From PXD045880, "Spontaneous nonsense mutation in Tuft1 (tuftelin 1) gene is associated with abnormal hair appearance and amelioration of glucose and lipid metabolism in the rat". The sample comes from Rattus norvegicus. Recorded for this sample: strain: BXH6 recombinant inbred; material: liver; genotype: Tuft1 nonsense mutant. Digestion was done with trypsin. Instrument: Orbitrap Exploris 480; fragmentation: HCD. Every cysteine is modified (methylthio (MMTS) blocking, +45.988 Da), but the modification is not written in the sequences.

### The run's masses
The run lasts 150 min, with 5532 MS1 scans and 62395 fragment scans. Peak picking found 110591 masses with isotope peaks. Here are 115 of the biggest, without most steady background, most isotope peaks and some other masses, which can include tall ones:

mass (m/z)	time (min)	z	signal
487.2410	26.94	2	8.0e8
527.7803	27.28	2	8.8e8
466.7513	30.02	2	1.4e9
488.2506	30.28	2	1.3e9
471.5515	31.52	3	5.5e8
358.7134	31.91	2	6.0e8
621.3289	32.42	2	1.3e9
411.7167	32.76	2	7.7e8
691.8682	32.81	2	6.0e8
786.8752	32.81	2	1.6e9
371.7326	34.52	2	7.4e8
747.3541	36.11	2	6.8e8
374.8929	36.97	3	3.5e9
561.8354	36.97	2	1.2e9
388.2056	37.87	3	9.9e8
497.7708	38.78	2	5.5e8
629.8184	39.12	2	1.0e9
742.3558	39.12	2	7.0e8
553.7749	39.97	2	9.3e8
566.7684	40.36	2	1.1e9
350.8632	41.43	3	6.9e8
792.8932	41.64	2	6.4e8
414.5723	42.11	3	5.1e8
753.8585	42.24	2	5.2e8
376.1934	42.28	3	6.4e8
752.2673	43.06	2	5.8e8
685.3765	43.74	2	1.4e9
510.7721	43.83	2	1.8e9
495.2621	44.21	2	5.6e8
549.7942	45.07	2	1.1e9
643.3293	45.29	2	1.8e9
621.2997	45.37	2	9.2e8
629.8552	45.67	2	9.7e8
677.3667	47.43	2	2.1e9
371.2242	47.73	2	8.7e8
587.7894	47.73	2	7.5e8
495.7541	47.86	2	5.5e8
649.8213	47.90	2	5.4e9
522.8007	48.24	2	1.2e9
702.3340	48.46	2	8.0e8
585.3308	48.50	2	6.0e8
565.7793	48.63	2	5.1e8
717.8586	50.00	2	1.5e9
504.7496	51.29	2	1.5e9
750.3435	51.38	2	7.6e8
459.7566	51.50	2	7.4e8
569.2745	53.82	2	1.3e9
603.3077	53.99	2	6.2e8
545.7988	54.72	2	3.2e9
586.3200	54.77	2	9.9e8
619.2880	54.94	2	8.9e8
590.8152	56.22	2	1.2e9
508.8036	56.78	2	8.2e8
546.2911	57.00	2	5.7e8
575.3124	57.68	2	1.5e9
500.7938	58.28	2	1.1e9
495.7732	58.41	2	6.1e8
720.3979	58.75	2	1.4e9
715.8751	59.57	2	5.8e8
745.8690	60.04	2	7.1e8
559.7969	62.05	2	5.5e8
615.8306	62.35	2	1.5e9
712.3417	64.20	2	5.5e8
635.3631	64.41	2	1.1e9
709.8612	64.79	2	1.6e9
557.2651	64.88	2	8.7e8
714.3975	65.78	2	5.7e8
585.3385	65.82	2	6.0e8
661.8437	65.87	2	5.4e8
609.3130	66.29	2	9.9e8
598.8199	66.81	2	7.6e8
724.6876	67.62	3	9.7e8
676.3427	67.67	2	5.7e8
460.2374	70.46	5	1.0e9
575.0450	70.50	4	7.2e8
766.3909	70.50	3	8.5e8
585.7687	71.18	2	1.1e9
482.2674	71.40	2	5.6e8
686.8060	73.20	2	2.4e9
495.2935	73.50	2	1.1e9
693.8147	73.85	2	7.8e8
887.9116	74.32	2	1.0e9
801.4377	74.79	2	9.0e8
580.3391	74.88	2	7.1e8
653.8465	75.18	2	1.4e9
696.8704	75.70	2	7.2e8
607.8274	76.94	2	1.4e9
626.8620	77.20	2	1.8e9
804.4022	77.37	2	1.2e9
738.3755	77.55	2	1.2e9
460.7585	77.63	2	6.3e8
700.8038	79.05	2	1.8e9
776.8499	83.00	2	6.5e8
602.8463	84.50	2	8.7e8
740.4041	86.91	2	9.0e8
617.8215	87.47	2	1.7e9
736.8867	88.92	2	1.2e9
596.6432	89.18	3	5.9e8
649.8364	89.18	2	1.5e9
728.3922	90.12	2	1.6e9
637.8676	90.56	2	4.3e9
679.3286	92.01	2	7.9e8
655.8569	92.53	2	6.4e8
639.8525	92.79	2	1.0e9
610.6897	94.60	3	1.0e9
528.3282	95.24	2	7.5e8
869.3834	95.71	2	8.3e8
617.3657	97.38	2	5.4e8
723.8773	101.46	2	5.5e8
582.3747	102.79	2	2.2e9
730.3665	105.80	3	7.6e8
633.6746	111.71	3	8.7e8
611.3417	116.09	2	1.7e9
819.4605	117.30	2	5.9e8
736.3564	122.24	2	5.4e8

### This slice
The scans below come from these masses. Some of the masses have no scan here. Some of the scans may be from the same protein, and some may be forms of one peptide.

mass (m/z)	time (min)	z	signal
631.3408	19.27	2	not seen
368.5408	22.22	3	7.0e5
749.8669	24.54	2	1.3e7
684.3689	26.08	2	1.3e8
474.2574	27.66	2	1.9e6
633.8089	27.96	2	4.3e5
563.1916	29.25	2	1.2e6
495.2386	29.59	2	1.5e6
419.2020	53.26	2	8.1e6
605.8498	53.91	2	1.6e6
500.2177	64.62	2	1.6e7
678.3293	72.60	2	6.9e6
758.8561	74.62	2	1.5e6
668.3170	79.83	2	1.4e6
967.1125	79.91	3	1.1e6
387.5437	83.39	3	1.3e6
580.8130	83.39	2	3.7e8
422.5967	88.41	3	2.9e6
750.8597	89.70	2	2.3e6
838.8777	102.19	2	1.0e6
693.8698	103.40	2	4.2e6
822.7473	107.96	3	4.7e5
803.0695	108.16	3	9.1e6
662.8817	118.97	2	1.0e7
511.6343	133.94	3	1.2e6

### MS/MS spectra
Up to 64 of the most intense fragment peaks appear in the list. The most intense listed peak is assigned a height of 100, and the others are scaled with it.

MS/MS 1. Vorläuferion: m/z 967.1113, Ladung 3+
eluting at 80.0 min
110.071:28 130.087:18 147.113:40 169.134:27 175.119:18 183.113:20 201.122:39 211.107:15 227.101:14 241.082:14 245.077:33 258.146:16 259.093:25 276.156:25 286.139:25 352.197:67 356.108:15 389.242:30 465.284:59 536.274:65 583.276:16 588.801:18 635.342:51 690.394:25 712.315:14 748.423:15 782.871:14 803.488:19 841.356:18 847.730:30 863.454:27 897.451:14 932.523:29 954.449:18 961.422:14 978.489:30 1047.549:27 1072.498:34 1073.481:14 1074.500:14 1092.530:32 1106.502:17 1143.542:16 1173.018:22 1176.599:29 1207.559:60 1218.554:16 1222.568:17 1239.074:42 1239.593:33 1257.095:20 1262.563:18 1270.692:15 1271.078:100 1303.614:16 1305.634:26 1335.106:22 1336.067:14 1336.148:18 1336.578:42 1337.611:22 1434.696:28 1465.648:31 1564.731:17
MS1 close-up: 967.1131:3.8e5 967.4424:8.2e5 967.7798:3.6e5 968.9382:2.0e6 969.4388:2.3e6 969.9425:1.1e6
Proposed peptide: ITHIPGALEDEEEEEDNDDIVM(ox)LEK - 0.99
From: Lon protease homolog 2, peroxisomal (Lonp2, Q3MIB4)
Fragment ions:
147.113	y1 +K
276.156	y2 +E
389.242	y3 +L
536.274	y4 +M(ox)
635.342	y5 +V
748.423	y6 +I
863.454	y7 +D
978.489	y8 +D
1092.530	y9 +N
1207.559	y10 +D
1336.578	y11 +E
1465.648	y12 +E
352.197	b3 +ITH
465.284	b4 +I
690.394	b7 +PGA
803.488	b8 +L
932.523	b9 +E
1047.549	b10 +D
1176.599	b11 +E
588.801	b11++
1305.634	b12 +E
1434.696	b13 +E
961.422	b17++
130.087	y1-NH3
258.146	y2-H2O
1074.500	y9-H2O
241.082	int(EE-H2O)
245.077	int(ED)
259.093	int(EE)
583.276	int(PGALED)
110.071	H immonium

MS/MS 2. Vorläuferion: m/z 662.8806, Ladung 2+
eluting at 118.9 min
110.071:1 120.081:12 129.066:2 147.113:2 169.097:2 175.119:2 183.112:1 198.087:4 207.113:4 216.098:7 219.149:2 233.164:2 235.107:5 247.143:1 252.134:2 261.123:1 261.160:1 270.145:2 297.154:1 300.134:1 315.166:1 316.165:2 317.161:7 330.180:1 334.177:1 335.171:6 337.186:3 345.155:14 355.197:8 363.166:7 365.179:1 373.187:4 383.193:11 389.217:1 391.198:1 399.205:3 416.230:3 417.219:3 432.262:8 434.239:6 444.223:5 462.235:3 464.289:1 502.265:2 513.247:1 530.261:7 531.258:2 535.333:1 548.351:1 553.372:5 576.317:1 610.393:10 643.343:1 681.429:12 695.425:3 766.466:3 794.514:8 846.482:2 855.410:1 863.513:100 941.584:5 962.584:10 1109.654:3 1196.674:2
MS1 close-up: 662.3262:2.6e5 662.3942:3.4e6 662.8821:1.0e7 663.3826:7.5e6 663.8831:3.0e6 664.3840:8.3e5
Proposed peptide: GASFVPAFFILR - 0.90
From: Solute carrier organic anion transporter family member 1A4 (Slco1a4, O35913)
Fragment ions:
175.119	y1 +R
548.351	y4 +FIL
695.425	y5 +F
766.466	y6 +A
863.513	y7 +P
432.262	y7++
962.584	y8 +V
1109.654	y9 +F
1196.674	y10 +S
129.066	b2 +GA
216.098	b3 +S
363.166	b4 +F
462.235	b5 +V
846.482	y7-NH3
198.087	b3-H2O
345.155	b4-H2O
444.223	b5-H2O
335.171	a4
434.239	a5
169.097	int(PA)
207.113	int(SF-CO)
219.149	int(FV-CO)
233.164	int(FI-CO)
235.107	int(SF)
247.143	int(FV)
261.160	int(FI)
316.165	int(PAF)
334.177	int(SFV)
576.317	int(PAFFI)
120.081	F immonium

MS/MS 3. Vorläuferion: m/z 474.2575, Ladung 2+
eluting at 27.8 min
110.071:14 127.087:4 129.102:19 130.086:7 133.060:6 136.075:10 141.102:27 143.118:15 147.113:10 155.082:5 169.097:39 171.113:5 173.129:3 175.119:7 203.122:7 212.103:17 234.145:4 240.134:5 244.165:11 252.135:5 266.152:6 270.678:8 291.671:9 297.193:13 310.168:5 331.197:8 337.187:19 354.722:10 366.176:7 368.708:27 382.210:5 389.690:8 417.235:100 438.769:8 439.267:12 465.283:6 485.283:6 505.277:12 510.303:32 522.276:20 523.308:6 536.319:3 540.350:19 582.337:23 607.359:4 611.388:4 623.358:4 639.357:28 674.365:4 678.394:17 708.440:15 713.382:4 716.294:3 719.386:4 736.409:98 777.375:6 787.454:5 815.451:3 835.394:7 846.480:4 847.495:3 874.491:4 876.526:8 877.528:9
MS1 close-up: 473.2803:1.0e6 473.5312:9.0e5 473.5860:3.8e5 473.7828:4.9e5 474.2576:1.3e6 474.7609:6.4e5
Proposed peptide: GGPPGPPVNR - 0.99
From: Eukaryotic translation initiation factor 4 gamma 1 (Eif4g1, D3ZU13)
Fragment ions:
175.119	y1 +R
485.283	y4 +PVN
582.337	y5 +P
291.671	y5++
639.357	y6 +G
736.409	y7 +P
368.708	y7++
417.235	y8++ +P
212.103	b3 +GGP
366.176	b5 +PG
719.386	y7-NH3
252.135	int(GPP)

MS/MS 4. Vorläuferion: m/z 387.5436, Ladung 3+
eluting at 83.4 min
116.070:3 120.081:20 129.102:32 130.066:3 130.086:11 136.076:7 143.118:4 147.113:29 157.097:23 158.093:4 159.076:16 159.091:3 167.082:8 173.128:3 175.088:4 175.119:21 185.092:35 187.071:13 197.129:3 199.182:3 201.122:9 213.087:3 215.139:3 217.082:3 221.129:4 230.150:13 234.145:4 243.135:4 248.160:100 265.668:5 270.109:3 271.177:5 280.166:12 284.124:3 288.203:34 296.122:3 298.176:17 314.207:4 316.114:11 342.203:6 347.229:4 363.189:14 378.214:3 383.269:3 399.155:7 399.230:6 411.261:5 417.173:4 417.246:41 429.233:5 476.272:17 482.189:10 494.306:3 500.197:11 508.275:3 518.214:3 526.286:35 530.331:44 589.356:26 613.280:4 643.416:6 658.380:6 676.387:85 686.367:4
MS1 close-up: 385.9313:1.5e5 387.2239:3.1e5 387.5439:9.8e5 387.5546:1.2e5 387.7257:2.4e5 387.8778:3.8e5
Proposed peptide: DAETTLLELR - 0.99
From: Keratin, type I cytoskeletal 18 (Krt18, Q5BJY9) (or a close relative)
Fragment ions:
175.119	y1 +R
288.203	y2 +L
417.246	y3 +E
530.331	y4 +L
265.668	y4++
643.416	y5 +L
187.071	b2 +DA
316.114	b3 +E
518.214	b5 +TT
158.093	y1-NH3
271.177	y2-NH3
399.155	b4-H2O
500.197	b5-H2O
613.280	b6-H2O
159.076	a2

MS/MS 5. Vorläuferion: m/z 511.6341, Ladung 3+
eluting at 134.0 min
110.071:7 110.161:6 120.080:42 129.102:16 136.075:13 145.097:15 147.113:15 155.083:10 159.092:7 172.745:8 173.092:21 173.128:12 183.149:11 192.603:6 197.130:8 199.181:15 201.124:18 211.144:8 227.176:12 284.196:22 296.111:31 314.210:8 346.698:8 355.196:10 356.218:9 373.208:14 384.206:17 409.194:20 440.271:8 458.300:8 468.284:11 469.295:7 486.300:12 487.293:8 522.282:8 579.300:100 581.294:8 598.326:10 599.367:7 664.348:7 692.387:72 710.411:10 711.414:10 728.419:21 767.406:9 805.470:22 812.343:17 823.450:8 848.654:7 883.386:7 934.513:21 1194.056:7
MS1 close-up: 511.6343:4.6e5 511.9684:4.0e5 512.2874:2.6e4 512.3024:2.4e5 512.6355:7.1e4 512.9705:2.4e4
Proposed peptide: ATSLLLEILGLLCK - 0.99
From: Eukaryotic translation initiation factor 4 gamma 1 (Eif4g1, D3ZU13)
Fragment ions:
147.113	y1 +K
296.111	y2 +C
409.194	y3 +L
522.282	y4 +L
579.300	y5 +G
692.387	y6 +L
346.698	y6++
805.470	y7 +I
934.513	y8 +E
173.092	b2 +AT
373.208	b4 +SL
486.300	b5 +L
728.419	b7 +LE
129.102	y1-H2O
155.083	b2-H2O
355.196	b4-H2O
468.284	b5-H2O
710.411	b7-H2O
145.097	a2
458.300	a5
173.128	int(SL-CO)
199.181	int(LL-CO)
201.124	int(SL)
227.176	int(LL)
284.196	int(ILG)
314.210	int(SLL)
356.218	int(LLE)

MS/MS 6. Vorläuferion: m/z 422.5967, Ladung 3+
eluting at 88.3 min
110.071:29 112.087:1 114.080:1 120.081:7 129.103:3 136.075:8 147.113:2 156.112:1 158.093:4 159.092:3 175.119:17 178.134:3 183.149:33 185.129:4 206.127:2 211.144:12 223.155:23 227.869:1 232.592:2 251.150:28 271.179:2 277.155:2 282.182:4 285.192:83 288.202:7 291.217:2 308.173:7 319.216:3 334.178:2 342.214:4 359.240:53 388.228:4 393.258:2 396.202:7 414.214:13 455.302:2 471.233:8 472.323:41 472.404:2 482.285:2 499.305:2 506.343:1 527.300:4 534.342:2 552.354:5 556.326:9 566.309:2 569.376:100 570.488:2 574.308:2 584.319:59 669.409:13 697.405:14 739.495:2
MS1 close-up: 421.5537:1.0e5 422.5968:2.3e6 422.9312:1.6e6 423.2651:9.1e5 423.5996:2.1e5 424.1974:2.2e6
Proposed peptide: HIYLGLPIALR - 0.99
From: Solute carrier organic anion transporter family member 1A1 (Slco1a1, P46720)
Fragment ions:
175.119	y1 +R
288.202	y2 +L
359.240	y3 +A
472.323	y4 +I
569.376	y5 +P
285.192	y5++
251.150	b2 +HI
414.214	b3 +Y
527.300	b4 +L
584.319	b5 +G
697.405	b6 +L
158.093	y1-NH3
271.179	y2-NH3
342.214	y3-NH3
455.302	y4-NH3
552.354	y5-NH3
396.202	b3-H2O
566.309	b5-H2O
223.155	a2
499.305	a4
556.326	a5
669.409	a6
183.149	int(LP-CO)
185.129	int(IA)
211.144	int(LP)
277.155	int(IY)
282.182	int(PIA)
334.178	int(YLG)
110.071	H immonium
112.087	R-NH3 immonium
136.075	Y immonium

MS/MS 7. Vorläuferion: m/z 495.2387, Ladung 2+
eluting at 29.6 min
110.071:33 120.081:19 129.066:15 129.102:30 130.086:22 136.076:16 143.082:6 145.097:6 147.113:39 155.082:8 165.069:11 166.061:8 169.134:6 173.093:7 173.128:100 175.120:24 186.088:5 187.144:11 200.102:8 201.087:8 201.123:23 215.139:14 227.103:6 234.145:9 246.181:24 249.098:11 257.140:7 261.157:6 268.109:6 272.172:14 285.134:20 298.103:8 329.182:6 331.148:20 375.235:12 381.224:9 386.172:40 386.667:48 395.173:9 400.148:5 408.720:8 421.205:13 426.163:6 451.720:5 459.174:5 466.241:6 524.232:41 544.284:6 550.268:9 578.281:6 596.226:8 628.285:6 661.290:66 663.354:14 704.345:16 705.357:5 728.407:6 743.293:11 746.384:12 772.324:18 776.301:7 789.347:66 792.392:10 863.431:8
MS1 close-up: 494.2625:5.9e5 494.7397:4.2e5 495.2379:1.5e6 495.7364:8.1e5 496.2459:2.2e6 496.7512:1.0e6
Proposed peptide: SIQHCSIR - 0.99
From: Fibrillin-1 (Fbn1, A6HPX0)
Fragment ions:
175.120	y1 +R
375.235	y3 +SI
524.232	y4 +C
661.290	y5 +H
331.148	y5++
789.347	y6 +Q
451.720	y7++ +I
201.123	b2 +SI
329.182	b3 +Q
466.241	b4 +H
772.324	y6-NH3
386.172	y6-H2O++
386.667	y6-NH3++
173.128	a2
110.071	H immonium

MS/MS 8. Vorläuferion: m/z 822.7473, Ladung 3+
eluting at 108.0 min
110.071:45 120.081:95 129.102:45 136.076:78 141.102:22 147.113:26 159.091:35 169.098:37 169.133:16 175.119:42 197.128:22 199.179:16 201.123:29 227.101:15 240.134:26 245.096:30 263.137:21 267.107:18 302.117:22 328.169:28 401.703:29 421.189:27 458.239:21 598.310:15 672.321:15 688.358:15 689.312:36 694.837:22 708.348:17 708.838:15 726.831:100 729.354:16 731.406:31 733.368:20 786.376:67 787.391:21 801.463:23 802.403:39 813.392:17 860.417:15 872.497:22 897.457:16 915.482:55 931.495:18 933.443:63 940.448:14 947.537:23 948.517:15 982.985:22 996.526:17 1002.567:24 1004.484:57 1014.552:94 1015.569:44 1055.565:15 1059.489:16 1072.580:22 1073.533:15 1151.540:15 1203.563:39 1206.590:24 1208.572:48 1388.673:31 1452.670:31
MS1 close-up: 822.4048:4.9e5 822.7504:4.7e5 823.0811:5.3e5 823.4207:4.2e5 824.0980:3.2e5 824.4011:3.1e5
Proposed peptide: EHWVHILVPM(ox)GFAFGYYLDR - 0.99
From: NADH dehydrogenase [ubiquinone] 1 beta subcomplex subunit 1 (Ndufb1, P0DN35)
Fragment ions:
175.119	y1 +R
729.354	y5
786.376	y6 +G
933.443	y7 +F
1004.484	y8 +A
1151.540	y9 +F
1208.572	y10 +G
1452.670	y12 +PM(ox)
726.831	y12++
267.107	b2 +EH
227.101	b3++ +W
689.312	b5 +VH
802.403	b6 +I
401.703	b6++
915.482	b7 +L
458.239	b7++
1014.552	b8 +V
694.837	y12-CH4SO++
897.457	b7-H2O
996.526	b8-H2O
860.417	b15-H2O++
169.133	int(VP-CO)
197.128	int(VP)
245.096	int(PM(ox))
302.117	int(PM(ox)G)
110.071	H immonium
120.081	F immonium
136.076	Y immonium
159.091	W immonium

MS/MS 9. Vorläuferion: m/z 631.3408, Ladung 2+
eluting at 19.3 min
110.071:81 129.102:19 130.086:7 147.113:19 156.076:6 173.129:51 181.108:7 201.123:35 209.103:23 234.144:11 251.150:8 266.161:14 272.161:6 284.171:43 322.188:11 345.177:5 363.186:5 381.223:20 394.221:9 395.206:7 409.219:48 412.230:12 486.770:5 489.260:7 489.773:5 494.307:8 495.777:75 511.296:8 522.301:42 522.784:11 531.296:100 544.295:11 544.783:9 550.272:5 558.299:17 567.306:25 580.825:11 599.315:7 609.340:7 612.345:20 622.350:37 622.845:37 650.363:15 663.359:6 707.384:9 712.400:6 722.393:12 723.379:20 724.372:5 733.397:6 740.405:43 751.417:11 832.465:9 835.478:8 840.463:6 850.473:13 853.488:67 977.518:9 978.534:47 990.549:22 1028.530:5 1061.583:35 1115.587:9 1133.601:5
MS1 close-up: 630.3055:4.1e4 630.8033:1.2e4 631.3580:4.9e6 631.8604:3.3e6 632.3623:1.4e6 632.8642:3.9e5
Proposed peptide: GVQHQLHVESK - 0.99
From: Solute carrier organic anion transporter family member 1A1 (Slco1a1, P46720)
Fragment ions:
147.113	y1 +K
234.144	y2 +S
363.186	y3 +E
599.315	y5 +HV
712.400	y6 +L
840.463	y7 +Q
977.518	y8 +H
489.260	y8++
550.272	b5
663.359	b6 +L
1028.530	b9 +HVE
130.086	y1-NH3
345.177	y3-H2O
544.295	y9-H2O++
544.783	y9-NH3++
129.102	a2
110.071	H immonium
Another precursor seems to contribute: TVAHIQTVQHK, 2+, precursor 631.36. Ions: b2 201.123, b3 272.161, y2 284.171, b4 409.219, y3 412.230, y4 511.296, b5 522.301, y5 612.345, b6 650.363, y6 740.405, b8 850.473, y7 853.488, b9 978.534, y8 990.549, y9 1061.583

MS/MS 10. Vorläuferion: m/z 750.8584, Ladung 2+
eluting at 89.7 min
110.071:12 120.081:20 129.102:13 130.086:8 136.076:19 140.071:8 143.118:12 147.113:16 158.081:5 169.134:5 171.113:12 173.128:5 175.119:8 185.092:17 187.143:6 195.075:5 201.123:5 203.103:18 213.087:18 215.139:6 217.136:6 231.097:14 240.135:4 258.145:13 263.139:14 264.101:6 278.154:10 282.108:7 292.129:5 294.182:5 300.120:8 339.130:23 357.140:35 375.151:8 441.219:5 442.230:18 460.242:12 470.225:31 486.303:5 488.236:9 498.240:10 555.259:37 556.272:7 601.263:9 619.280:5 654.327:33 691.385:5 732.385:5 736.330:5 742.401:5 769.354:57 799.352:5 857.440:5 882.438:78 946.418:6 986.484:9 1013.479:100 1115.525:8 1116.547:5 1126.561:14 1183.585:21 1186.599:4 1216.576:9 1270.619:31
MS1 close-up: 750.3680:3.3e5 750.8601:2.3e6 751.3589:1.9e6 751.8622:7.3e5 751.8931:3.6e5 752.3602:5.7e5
Proposed peptide: ETSGLMLDVGGYMK - 0.99
From: Phospholysine phosphohistidine inorganic pyrophosphate phosphatase (Lhpp, Q5I0D5)
Fragment ions:
147.113	y1 +K
278.154	y2 +M
441.219	y3 +Y
498.240	y4 +G
555.259	y5 +G
654.327	y6 +V
769.354	y7 +D
882.438	y8 +L
1013.479	y9 +M
1126.561	y10 +L
1183.585	y11 +G
1270.619	y12 +S
231.097	b2 +ET
375.151	b4 +SG
488.236	b5 +L
619.280	b6 +M
129.102	y1-H2O
130.086	y1-NH3
213.087	b2-H2O
300.120	b3-H2O
357.140	b4-H2O
470.225	b5-H2O
601.263	b6-H2O
203.103	a2
460.242	a5
143.118	int(GL-CO)
171.113	int(GL)
240.135	int(SGL-H2O)
258.145	int(SGL)
136.076	Y immonium

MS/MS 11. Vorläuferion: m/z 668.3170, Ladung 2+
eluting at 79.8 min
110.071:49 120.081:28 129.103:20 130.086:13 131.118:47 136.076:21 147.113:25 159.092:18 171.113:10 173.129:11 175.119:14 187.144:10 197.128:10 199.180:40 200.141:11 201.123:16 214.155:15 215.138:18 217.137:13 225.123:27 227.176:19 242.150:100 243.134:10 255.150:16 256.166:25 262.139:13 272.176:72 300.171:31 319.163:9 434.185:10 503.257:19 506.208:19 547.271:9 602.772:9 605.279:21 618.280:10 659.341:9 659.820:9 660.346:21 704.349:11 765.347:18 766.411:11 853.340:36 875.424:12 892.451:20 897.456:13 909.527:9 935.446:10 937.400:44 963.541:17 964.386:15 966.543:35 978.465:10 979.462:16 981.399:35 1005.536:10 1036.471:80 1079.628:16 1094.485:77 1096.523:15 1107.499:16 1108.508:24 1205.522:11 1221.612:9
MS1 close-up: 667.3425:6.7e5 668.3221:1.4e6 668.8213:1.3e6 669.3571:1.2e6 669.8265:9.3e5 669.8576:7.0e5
Proposed peptide: LQIQCVVEDDK - 0.99
From: Elongation factor 1-delta (Eef1d, Q68FR9) (or a close relative)
Fragment ions:
147.113	y1 +K
262.139	y2 +D
506.208	y4 +ED
605.279	y5 +V
704.349	y6 +V
853.340	y7 +C
981.399	y8 +Q
1094.485	y9 +I
242.150	b2 +LQ
129.103	y1-H2O
130.086	y1-NH3
1205.522	y10-NH3
602.772	y10-H2O++
225.123	b2-NH3
214.155	a2

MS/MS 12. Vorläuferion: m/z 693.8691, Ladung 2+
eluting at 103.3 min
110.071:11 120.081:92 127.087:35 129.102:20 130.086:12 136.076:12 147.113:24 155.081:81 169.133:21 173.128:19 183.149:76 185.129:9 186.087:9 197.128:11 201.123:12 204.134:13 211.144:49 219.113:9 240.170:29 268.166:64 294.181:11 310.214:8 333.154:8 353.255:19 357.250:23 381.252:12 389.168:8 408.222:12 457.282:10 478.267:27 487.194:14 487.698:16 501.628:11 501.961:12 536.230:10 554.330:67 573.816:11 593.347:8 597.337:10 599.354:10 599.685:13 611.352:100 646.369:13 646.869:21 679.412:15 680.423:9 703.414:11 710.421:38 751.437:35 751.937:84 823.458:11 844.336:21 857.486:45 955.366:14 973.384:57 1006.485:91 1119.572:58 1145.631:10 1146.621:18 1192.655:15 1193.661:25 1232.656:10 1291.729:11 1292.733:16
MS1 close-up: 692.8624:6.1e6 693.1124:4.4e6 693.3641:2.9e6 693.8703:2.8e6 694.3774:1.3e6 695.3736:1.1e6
Proposed peptide: GPILCFVGPPGVGK - 0.99
From: Lon protease homolog 2, peroxisomal (Lonp2, Q3MIB4)
Fragment ions:
147.113	y1 +K
204.134	y2 +G
457.282	y5 +PGV
554.330	y6 +P
611.352	y7 +G
710.421	y8 +V
857.486	y9 +F
1006.485	y10 +C
1119.572	y11 +L
1232.656	y12 +I
155.081	b2 +GP
268.166	b3 +I
381.252	b4 +L
129.102	y1-H2O
130.086	y1-NH3
127.087	a2
240.170	a3
353.255	a4
183.149	int(PI-CO)
211.144	int(PI)
408.222	int(PPGVG)
120.081	F immonium

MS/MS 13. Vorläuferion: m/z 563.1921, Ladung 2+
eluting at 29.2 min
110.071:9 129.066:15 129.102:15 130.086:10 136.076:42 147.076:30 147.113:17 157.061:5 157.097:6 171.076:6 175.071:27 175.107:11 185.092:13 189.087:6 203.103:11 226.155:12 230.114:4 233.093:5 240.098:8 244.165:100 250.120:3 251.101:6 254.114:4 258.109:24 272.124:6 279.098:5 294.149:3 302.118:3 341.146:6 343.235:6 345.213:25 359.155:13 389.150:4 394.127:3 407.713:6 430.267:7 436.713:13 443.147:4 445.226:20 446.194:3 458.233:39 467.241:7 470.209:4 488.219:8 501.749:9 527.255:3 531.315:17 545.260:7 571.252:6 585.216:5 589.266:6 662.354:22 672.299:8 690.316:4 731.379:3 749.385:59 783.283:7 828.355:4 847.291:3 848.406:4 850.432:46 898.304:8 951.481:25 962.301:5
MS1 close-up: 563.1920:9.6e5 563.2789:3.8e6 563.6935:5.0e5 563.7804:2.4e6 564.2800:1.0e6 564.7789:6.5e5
Proposed peptide: YDDM(ox)AACM(ox)K - 0.90
From: 14-3-3 protein zeta/delta (Ywhaz, P63102)
Fragment ions:
147.113	y1 +K
294.149	y2 +M(ox)
443.147	y3 +C
585.216	y5 +AA
847.291	y7 +DM(ox)
962.301	y8 +D
279.098	b2 +YD
394.127	b3 +D
129.102	y1-H2O
130.086	y1-NH3
783.283	y7-CH4SO
251.101	a2
136.076	Y immonium

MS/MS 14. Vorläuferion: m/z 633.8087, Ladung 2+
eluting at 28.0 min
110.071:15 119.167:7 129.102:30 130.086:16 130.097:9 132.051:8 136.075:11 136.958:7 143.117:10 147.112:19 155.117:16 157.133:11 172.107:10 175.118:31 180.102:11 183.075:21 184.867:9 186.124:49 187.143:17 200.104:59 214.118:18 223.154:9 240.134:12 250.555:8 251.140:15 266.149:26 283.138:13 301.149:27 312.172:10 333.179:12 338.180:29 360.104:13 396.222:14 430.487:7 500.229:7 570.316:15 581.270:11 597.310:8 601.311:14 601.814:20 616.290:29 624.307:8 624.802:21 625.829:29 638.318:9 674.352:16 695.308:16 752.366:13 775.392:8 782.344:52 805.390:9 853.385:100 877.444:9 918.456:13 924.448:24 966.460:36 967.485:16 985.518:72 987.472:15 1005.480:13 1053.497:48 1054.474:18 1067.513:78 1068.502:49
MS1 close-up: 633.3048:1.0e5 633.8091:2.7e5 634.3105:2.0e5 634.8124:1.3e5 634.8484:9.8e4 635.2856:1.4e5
Proposed peptide: AQTLASNQDYR - 0.99
From: Nebulin-related anchoring protein (Nrap, D4A4K6)
Fragment ions:
175.118	y1 +R
338.180	y2 +Y
581.270	y4 +QD
695.308	y5 +N
782.344	y6 +S
853.385	y7 +A
966.460	y8 +L
1067.513	y9 +T
200.104	b2 +AQ
301.149	b3 +T
183.075	b2-NH3
283.138	b3-H2O
396.222	b4-H2O
172.107	a2
624.802	parent-H2O++
136.075	Y immonium

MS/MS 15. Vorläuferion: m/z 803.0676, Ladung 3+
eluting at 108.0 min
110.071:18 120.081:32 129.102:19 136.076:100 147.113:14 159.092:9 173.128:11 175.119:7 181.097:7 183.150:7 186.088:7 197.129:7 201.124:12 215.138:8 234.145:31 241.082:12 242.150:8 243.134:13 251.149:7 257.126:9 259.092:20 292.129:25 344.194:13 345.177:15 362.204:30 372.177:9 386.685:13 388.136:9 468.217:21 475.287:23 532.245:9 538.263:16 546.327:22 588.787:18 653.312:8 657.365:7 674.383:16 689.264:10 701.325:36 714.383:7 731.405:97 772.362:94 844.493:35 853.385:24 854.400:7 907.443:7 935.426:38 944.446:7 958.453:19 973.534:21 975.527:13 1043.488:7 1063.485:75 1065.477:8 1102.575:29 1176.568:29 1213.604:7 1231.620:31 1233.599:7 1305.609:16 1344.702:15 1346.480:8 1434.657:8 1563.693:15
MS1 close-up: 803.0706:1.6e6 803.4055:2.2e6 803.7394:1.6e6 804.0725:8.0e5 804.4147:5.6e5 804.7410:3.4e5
Proposed peptide: HIDTAYAYQIEEEIGQAIQSK - 0.99
From: a variant or close relative of Aldo-keto reductase family 1, member C13 (Akr1c12, A0A8I6AWI6)
Fragment ions:
147.113	y1 +K
234.145	y2 +S
362.204	y3 +Q
475.287	y4 +I
546.327	y5 +A
674.383	y6 +Q
731.405	y7 +G
844.493	y8 +I
973.534	y9 +E
1102.575	y10 +E
1231.620	y11 +E
1344.702	y12 +I
251.149	b2 +HI
538.263	b5 +DTA
701.325	b6 +Y
772.362	b7 +A
386.685	b7++
935.426	b8 +Y
468.217	b8++
1063.485	b9 +Q
532.245	b9++
1176.568	b10 +I
588.787	b10++
1305.609	b11 +E
653.312	b11++
1434.657	b12 +E
1563.693	b13 +E
129.102	y1-H2O
344.194	y3-H2O
345.177	y3-NH3
714.383	y7-NH3
1213.604	y11-H2O
186.088	int(GQ)
215.138	int(IE-CO)
241.082	int(EE-H2O)
242.150	int(QI)
243.134	int(IE)
257.126	int(GQA)
259.092	int(EE)
292.129	int(YQ)
372.177	int(IEE)
388.136	int(EEE)
110.071	H immonium
136.076	Y immonium

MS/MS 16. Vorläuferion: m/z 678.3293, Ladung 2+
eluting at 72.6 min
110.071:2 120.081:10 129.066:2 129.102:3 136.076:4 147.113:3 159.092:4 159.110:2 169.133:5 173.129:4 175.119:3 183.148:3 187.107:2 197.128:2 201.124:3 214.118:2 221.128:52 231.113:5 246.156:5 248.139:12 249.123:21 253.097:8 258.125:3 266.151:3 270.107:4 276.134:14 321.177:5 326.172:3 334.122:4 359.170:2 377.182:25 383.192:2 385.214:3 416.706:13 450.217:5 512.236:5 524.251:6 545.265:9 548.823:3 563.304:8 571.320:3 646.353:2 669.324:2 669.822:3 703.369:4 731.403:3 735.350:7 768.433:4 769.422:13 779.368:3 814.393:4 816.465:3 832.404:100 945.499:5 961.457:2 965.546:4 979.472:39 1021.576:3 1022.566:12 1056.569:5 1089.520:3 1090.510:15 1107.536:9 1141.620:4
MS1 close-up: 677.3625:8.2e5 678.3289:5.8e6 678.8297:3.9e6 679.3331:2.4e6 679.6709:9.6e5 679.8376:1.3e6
Proposed peptide: TFQFPGDIESSK - 0.99
From: Solute carrier organic anion transporter family member 1A4 (Slco1a4, O35913)
Fragment ions:
147.113	y1 +K
321.177	y3 +SS
450.217	y4 +E
563.304	y5 +I
735.350	y7 +GD
832.404	y8 +P
416.706	y8++
979.472	y9 +F
1107.536	y10 +Q
249.123	b2 +TF
377.182	b3 +Q
524.251	b4 +F
129.102	y1-H2O
814.393	y8-H2O
961.457	y9-H2O
1089.520	y10-H2O
1090.510	y10-NH3
545.265	y10-H2O++
231.113	b2-H2O
359.170	b3-H2O
221.128	a2
669.324	parent-H2O++
248.139	int(FQ-CO)
270.107	int(PGD)
276.134	int(FQ)
383.192	int(PGDI)
512.236	int(PGDIE)
120.081	F immonium
669.822	parent-H2O++ iso1

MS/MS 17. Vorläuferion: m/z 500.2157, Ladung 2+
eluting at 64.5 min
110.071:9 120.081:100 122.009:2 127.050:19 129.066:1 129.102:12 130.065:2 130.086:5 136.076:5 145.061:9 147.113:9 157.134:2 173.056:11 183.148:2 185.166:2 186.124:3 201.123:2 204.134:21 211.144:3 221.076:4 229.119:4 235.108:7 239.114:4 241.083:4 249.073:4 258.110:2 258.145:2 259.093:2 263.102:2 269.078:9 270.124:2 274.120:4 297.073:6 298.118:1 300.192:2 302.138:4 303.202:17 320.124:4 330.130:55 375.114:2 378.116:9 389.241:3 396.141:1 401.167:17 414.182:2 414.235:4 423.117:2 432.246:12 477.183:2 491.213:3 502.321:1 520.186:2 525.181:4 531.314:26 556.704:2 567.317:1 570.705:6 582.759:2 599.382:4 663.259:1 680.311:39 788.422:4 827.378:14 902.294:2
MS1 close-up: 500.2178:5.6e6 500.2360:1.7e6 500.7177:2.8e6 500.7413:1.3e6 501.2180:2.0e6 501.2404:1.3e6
Proposed peptide: GDFCVEVGK - 0.99
From: Nucleoside diphosphate kinase (Nme3, Q99NI1)
Fragment ions:
147.113	y1 +K
204.134	y2 +G
303.202	y3 +V
432.246	y4 +E
531.314	y5 +V
680.311	y6 +C
827.378	y7 +F
173.056	b2 +GD
320.124	b3 +F
129.102	y1-H2O
130.086	y1-NH3
186.124	y2-H2O
414.235	y4-H2O
145.061	a2
491.213	parent-H2O++
201.123	int(VE-CO)
221.076	int(CV-CO)
229.119	int(VE)
235.108	int(DF-CO)
249.073	int(CV)
263.102	int(DF)
269.078	int(FC-CO)
297.073	int(FC)
378.116	int(CVE)
396.141	int(FCV)
477.183	int(CVEV)
525.181	int(FCVE)
120.081	F immonium

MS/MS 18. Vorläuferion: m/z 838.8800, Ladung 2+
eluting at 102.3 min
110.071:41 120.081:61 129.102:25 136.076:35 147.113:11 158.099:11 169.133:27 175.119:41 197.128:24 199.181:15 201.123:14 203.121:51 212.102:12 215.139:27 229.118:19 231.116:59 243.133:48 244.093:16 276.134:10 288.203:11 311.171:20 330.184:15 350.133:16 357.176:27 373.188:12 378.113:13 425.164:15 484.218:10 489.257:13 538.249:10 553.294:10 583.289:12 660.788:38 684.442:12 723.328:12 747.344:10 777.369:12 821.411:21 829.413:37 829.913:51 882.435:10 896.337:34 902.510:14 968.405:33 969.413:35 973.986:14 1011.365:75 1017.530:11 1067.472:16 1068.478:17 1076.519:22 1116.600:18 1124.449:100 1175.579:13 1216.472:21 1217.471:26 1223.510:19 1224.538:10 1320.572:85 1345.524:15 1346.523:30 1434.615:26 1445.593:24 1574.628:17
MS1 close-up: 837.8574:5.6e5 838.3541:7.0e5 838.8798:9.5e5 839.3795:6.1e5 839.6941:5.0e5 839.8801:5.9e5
Proposed peptide: IENPVLDCEEGWAR - 0.99
From: Interferon-induced protein with tetratricopeptide repeats 2 (Ifit2, F7EKC1)
Fragment ions:
175.119	y1 +R
489.257	y4 +GWA
747.344	y6 +EE
896.337	y7 +C
1011.365	y8 +D
1124.449	y9 +L
1223.510	y10 +V
1320.572	y11 +P
660.788	y11++
1434.615	y12 +N
243.133	b2 +IE
357.176	b3 +N
553.294	b5 +PV
215.139	a2
311.171	int(NPV)
378.113	int(LDC)

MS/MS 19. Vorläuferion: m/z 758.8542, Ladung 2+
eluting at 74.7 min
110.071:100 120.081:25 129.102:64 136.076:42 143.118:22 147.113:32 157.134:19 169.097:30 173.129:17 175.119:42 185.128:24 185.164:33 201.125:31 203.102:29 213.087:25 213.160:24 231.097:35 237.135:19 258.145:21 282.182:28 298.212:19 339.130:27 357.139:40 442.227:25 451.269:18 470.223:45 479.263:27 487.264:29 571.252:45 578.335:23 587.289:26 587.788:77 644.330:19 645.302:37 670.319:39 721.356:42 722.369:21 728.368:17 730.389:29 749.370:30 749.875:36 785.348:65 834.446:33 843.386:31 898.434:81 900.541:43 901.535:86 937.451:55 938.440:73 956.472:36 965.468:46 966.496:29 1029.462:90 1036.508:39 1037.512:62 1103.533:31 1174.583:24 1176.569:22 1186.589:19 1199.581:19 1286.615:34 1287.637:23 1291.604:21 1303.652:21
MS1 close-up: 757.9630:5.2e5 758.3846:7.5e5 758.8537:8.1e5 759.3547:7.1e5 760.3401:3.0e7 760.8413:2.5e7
Relative to scan 10, this peptide measures about 15.99 Da heavier. Recurring here: scan 10's b2 and y1. Moved by the same mass: scan 10's y5 to 571.252, y6 to 670.319, y7 to 785.348, y8 to 898.434, y9 to 1029.462.
Proposed peptide: ETSGLMLDVGGYM(ox)K - 0.99
From: Phospholysine phosphohistidine inorganic pyrophosphate phosphatase (Lhpp, Q5I0D5)
Fragment ions:
147.113	y1 +K
571.252	y5
670.319	y6 +V
785.348	y7 +D
898.434	y8 +L
1029.462	y9 +M
1199.581	y11 +GL
1286.615	y12 +S
231.097	b2 +ET
129.102	y1-H2O
965.468	y9-CH4SO
213.087	b2-H2O
357.139	b4-H2O
470.223	b5-H2O
203.102	a2
258.145	int(SGL)
136.076	Y immonium

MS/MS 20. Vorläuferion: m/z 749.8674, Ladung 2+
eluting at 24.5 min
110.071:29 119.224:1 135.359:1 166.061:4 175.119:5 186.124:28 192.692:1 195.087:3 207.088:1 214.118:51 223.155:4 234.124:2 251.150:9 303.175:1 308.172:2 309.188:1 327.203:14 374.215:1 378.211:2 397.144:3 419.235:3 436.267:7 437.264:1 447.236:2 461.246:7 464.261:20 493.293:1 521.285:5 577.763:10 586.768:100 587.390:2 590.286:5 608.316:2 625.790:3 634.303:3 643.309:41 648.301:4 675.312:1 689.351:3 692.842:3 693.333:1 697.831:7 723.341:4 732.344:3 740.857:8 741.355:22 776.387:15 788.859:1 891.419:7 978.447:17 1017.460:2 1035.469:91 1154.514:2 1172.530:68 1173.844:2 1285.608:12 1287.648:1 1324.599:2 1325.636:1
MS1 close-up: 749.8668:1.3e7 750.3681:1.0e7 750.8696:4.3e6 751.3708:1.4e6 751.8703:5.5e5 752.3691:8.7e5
Proposed peptide: NVIHGSDSVESAQR - 0.99
From: Nucleoside diphosphate kinase (Nme3, Q99NI1)
Fragment ions:
175.119	y1 +R
303.175	y2 +Q
374.215	y3 +A
461.246	y4 +S
590.286	y5 +E
689.351	y6 +V
776.387	y7 +S
891.419	y8 +D
978.447	y9 +S
1035.469	y10 +G
1172.530	y11 +H
586.768	y11++
1285.608	y12 +I
643.309	y12++
692.842	y13++ +V
214.118	b2 +NV
327.203	b3 +I
464.261	b4 +H
521.285	b5 +G
608.316	b6 +S
723.341	b7 +D
1324.599	b13
1017.460	y10-H2O
1154.514	y11-H2O
577.763	y11-H2O++
634.303	y12-H2O++
309.188	b3-H2O
447.236	b4-NH3
186.124	a2
436.267	a4
740.857	parent-H2O++
741.355	parent-NH3++
195.087	int(HG)
223.155	int(IH-CO)
251.150	int(IH)
308.172	int(IHG)
397.144	int(HGSD)
110.071	H immonium

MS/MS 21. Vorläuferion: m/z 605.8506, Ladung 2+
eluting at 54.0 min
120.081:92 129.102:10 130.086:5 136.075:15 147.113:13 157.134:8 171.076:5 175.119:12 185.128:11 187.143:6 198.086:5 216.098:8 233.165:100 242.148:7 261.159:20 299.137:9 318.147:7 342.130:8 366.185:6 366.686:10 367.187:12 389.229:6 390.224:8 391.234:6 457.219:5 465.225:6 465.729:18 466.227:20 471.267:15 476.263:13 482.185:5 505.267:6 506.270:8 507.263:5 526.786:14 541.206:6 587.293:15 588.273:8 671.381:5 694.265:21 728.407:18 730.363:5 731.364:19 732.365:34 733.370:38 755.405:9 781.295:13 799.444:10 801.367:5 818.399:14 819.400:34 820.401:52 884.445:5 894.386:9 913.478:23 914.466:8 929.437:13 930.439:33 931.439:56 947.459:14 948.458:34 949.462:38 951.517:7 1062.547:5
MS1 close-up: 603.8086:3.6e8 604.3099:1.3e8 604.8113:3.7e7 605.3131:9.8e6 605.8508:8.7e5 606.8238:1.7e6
Proposed peptide: ALINAGSIPAQR - 0.90
From: Apolipoprotein L 9a (Apol9a, Q5XIB6)
Fragment ions:
175.119	y1 +R
471.267	y4 +PAQ
671.381	y6 +SI
728.407	y7 +G
799.444	y8 +A
913.478	y9 +N
185.128	b2 +AL
505.267	y10-NH3++
157.134	a2
Another precursor seems to contribute: LGM(ox)LSPDGTCR, 2+, precursor 606.27. Ions: b3 318.147, y4 482.185, y6 694.265, y7 781.295, y8 894.386

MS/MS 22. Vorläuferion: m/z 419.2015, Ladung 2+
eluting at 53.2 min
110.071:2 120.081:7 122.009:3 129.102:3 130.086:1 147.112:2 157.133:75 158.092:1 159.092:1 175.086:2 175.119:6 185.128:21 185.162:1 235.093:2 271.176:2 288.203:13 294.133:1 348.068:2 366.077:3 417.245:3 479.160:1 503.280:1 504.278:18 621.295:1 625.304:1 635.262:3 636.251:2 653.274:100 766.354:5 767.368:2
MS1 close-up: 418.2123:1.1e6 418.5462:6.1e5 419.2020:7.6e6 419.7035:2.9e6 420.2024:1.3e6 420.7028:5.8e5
Proposed peptide: ALCSELR - 0.99
From: Mannose-binding protein A (Mbl1, P19999)
Fragment ions:
175.119	y1 +R
288.203	y2 +L
417.245	y3 +E
504.278	y4 +S
653.274	y5 +C
766.354	y6 +L
185.128	b2 +AL
158.092	y1-NH3
271.176	y2-NH3
635.262	y5-H2O
636.251	y5-NH3
157.133	a2
348.068	int(CSE-H2O)
366.077	int(CSE)
479.160	int(LCSE)

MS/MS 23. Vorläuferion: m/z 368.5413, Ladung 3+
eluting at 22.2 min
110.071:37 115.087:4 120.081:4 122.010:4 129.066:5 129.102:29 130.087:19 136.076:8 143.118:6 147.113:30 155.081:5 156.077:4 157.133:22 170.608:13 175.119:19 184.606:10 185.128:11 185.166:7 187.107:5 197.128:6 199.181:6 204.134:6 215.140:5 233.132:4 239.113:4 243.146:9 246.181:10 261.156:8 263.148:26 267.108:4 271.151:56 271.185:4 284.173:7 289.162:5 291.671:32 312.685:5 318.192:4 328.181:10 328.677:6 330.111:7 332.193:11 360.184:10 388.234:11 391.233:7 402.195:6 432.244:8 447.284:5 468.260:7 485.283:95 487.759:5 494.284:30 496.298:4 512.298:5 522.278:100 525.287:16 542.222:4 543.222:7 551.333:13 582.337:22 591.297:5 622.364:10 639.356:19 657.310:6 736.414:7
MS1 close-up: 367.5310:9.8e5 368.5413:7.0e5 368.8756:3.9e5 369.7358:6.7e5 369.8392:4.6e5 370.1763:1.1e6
Relative to scan 3, the neutral mass is about 156.10 Da heavier. Recurring here: that scan's y1, y4, y5, y5++, y6 and y7. Shifted by that mass: that scan's b5 to 522.278 (b6 here).
Proposed peptide: RGGPPGPPVNR - 0.99
From: Eukaryotic translation initiation factor 4 gamma 1 (Eif4g1, D3ZU13)
Fragment ions:
175.119	y1 +R
289.162	y2 +N
388.234	y3 +V
485.283	y4 +P
243.146	y4++
582.337	y5 +P
291.671	y5++
639.356	y6 +G
736.414	y7 +P
271.151	b3 +RGG
184.606	b4++ +P
233.132	b5++ +P
522.278	b6 +G
468.260	y4-NH3
494.284	a6
155.081	int(GP)
197.128	int(PV)

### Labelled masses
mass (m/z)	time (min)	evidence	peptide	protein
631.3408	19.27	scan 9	GVQHQLHVESK	Slco1a1
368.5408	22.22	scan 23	RGGPPGPPVNR	Eif4g1
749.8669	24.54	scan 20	NVIHGSDSVESAQR	Nme3
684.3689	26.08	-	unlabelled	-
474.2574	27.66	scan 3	GGPPGPPVNR	Eif4g1
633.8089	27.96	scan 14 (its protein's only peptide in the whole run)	AQTLASNQDYR	Nrap (rests on one peptide)
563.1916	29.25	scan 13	YDDM(ox)AACM(ox)K	Ywhaz
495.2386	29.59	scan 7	SIQHCSIR	Fbn1
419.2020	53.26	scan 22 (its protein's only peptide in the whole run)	ALCSELR	Mbl1 (rests on one peptide)
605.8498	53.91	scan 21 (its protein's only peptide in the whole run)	ALINAGSIPAQR	Apol9a (rests on one peptide)
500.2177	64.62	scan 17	GDFCVEVGK	Nme3
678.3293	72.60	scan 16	TFQFPGDIESSK	Slco1a4
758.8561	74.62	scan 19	ETSGLMLDVGGYM(ox)K	Lhpp
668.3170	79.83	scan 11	LQIQCVVEDDK	Eef1d (or a close relative)
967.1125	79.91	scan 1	ITHIPGALEDEEEEEDNDDIVM(ox)LEK	Lonp2
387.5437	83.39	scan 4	DAETTLLELR	Krt18 (or a close relative)
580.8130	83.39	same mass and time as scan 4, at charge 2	DAETTLLELR	Krt18 (or a close relative)
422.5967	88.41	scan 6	HIYLGLPIALR	Slco1a1
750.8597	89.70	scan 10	ETSGLMLDVGGYMK	Lhpp
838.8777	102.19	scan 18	IENPVLDCEEGWAR	Ifit2
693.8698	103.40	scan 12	GPILCFVGPPGVGK	Lonp2
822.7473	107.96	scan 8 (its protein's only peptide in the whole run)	EHWVHILVPM(ox)GFAFGYYLDR	Ndufb1 (rests on one peptide)
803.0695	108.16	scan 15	HIDTAYAYQIEEEIGQAIQSK	a variant or close relative of Akr1c12
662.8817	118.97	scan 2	GASFVPAFFILR	Slco1a4
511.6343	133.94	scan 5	ATSLLLEILGLLCK	Eif4g1

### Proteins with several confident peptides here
- Scans 1 and 12: 2 peptides of Lon protease homolog 2, peroxisomal (Lonp2, Q3MIB4). These scans cover residues 251-275 and 368-381 of its 852 residues.
- Scans 2 and 16: 2 peptides of Solute carrier organic anion transporter family member 1A4 (Slco1a4, O35913). These scans cover residues 609-620 and 624-635 of its 661 residues.
- Scans 3, 5 and 23: 3 peptides of Eukaryotic translation initiation factor 4 gamma 1 (Eif4g1, D3ZU13). These scans cover residues 1035-1045 and 1371-1384 of its 1599 residues.
- Scans 6 and 9: 2 peptides of Solute carrier organic anion transporter family member 1A1 (Slco1a1, P46720). These scans cover residues 424-434 and 599-609 of its 670 residues.
- Scans 17 and 20: 2 peptides of Nucleoside diphosphate kinase (Nme3, Q99NI1). These scans cover residues 123-145 of its 169 residues.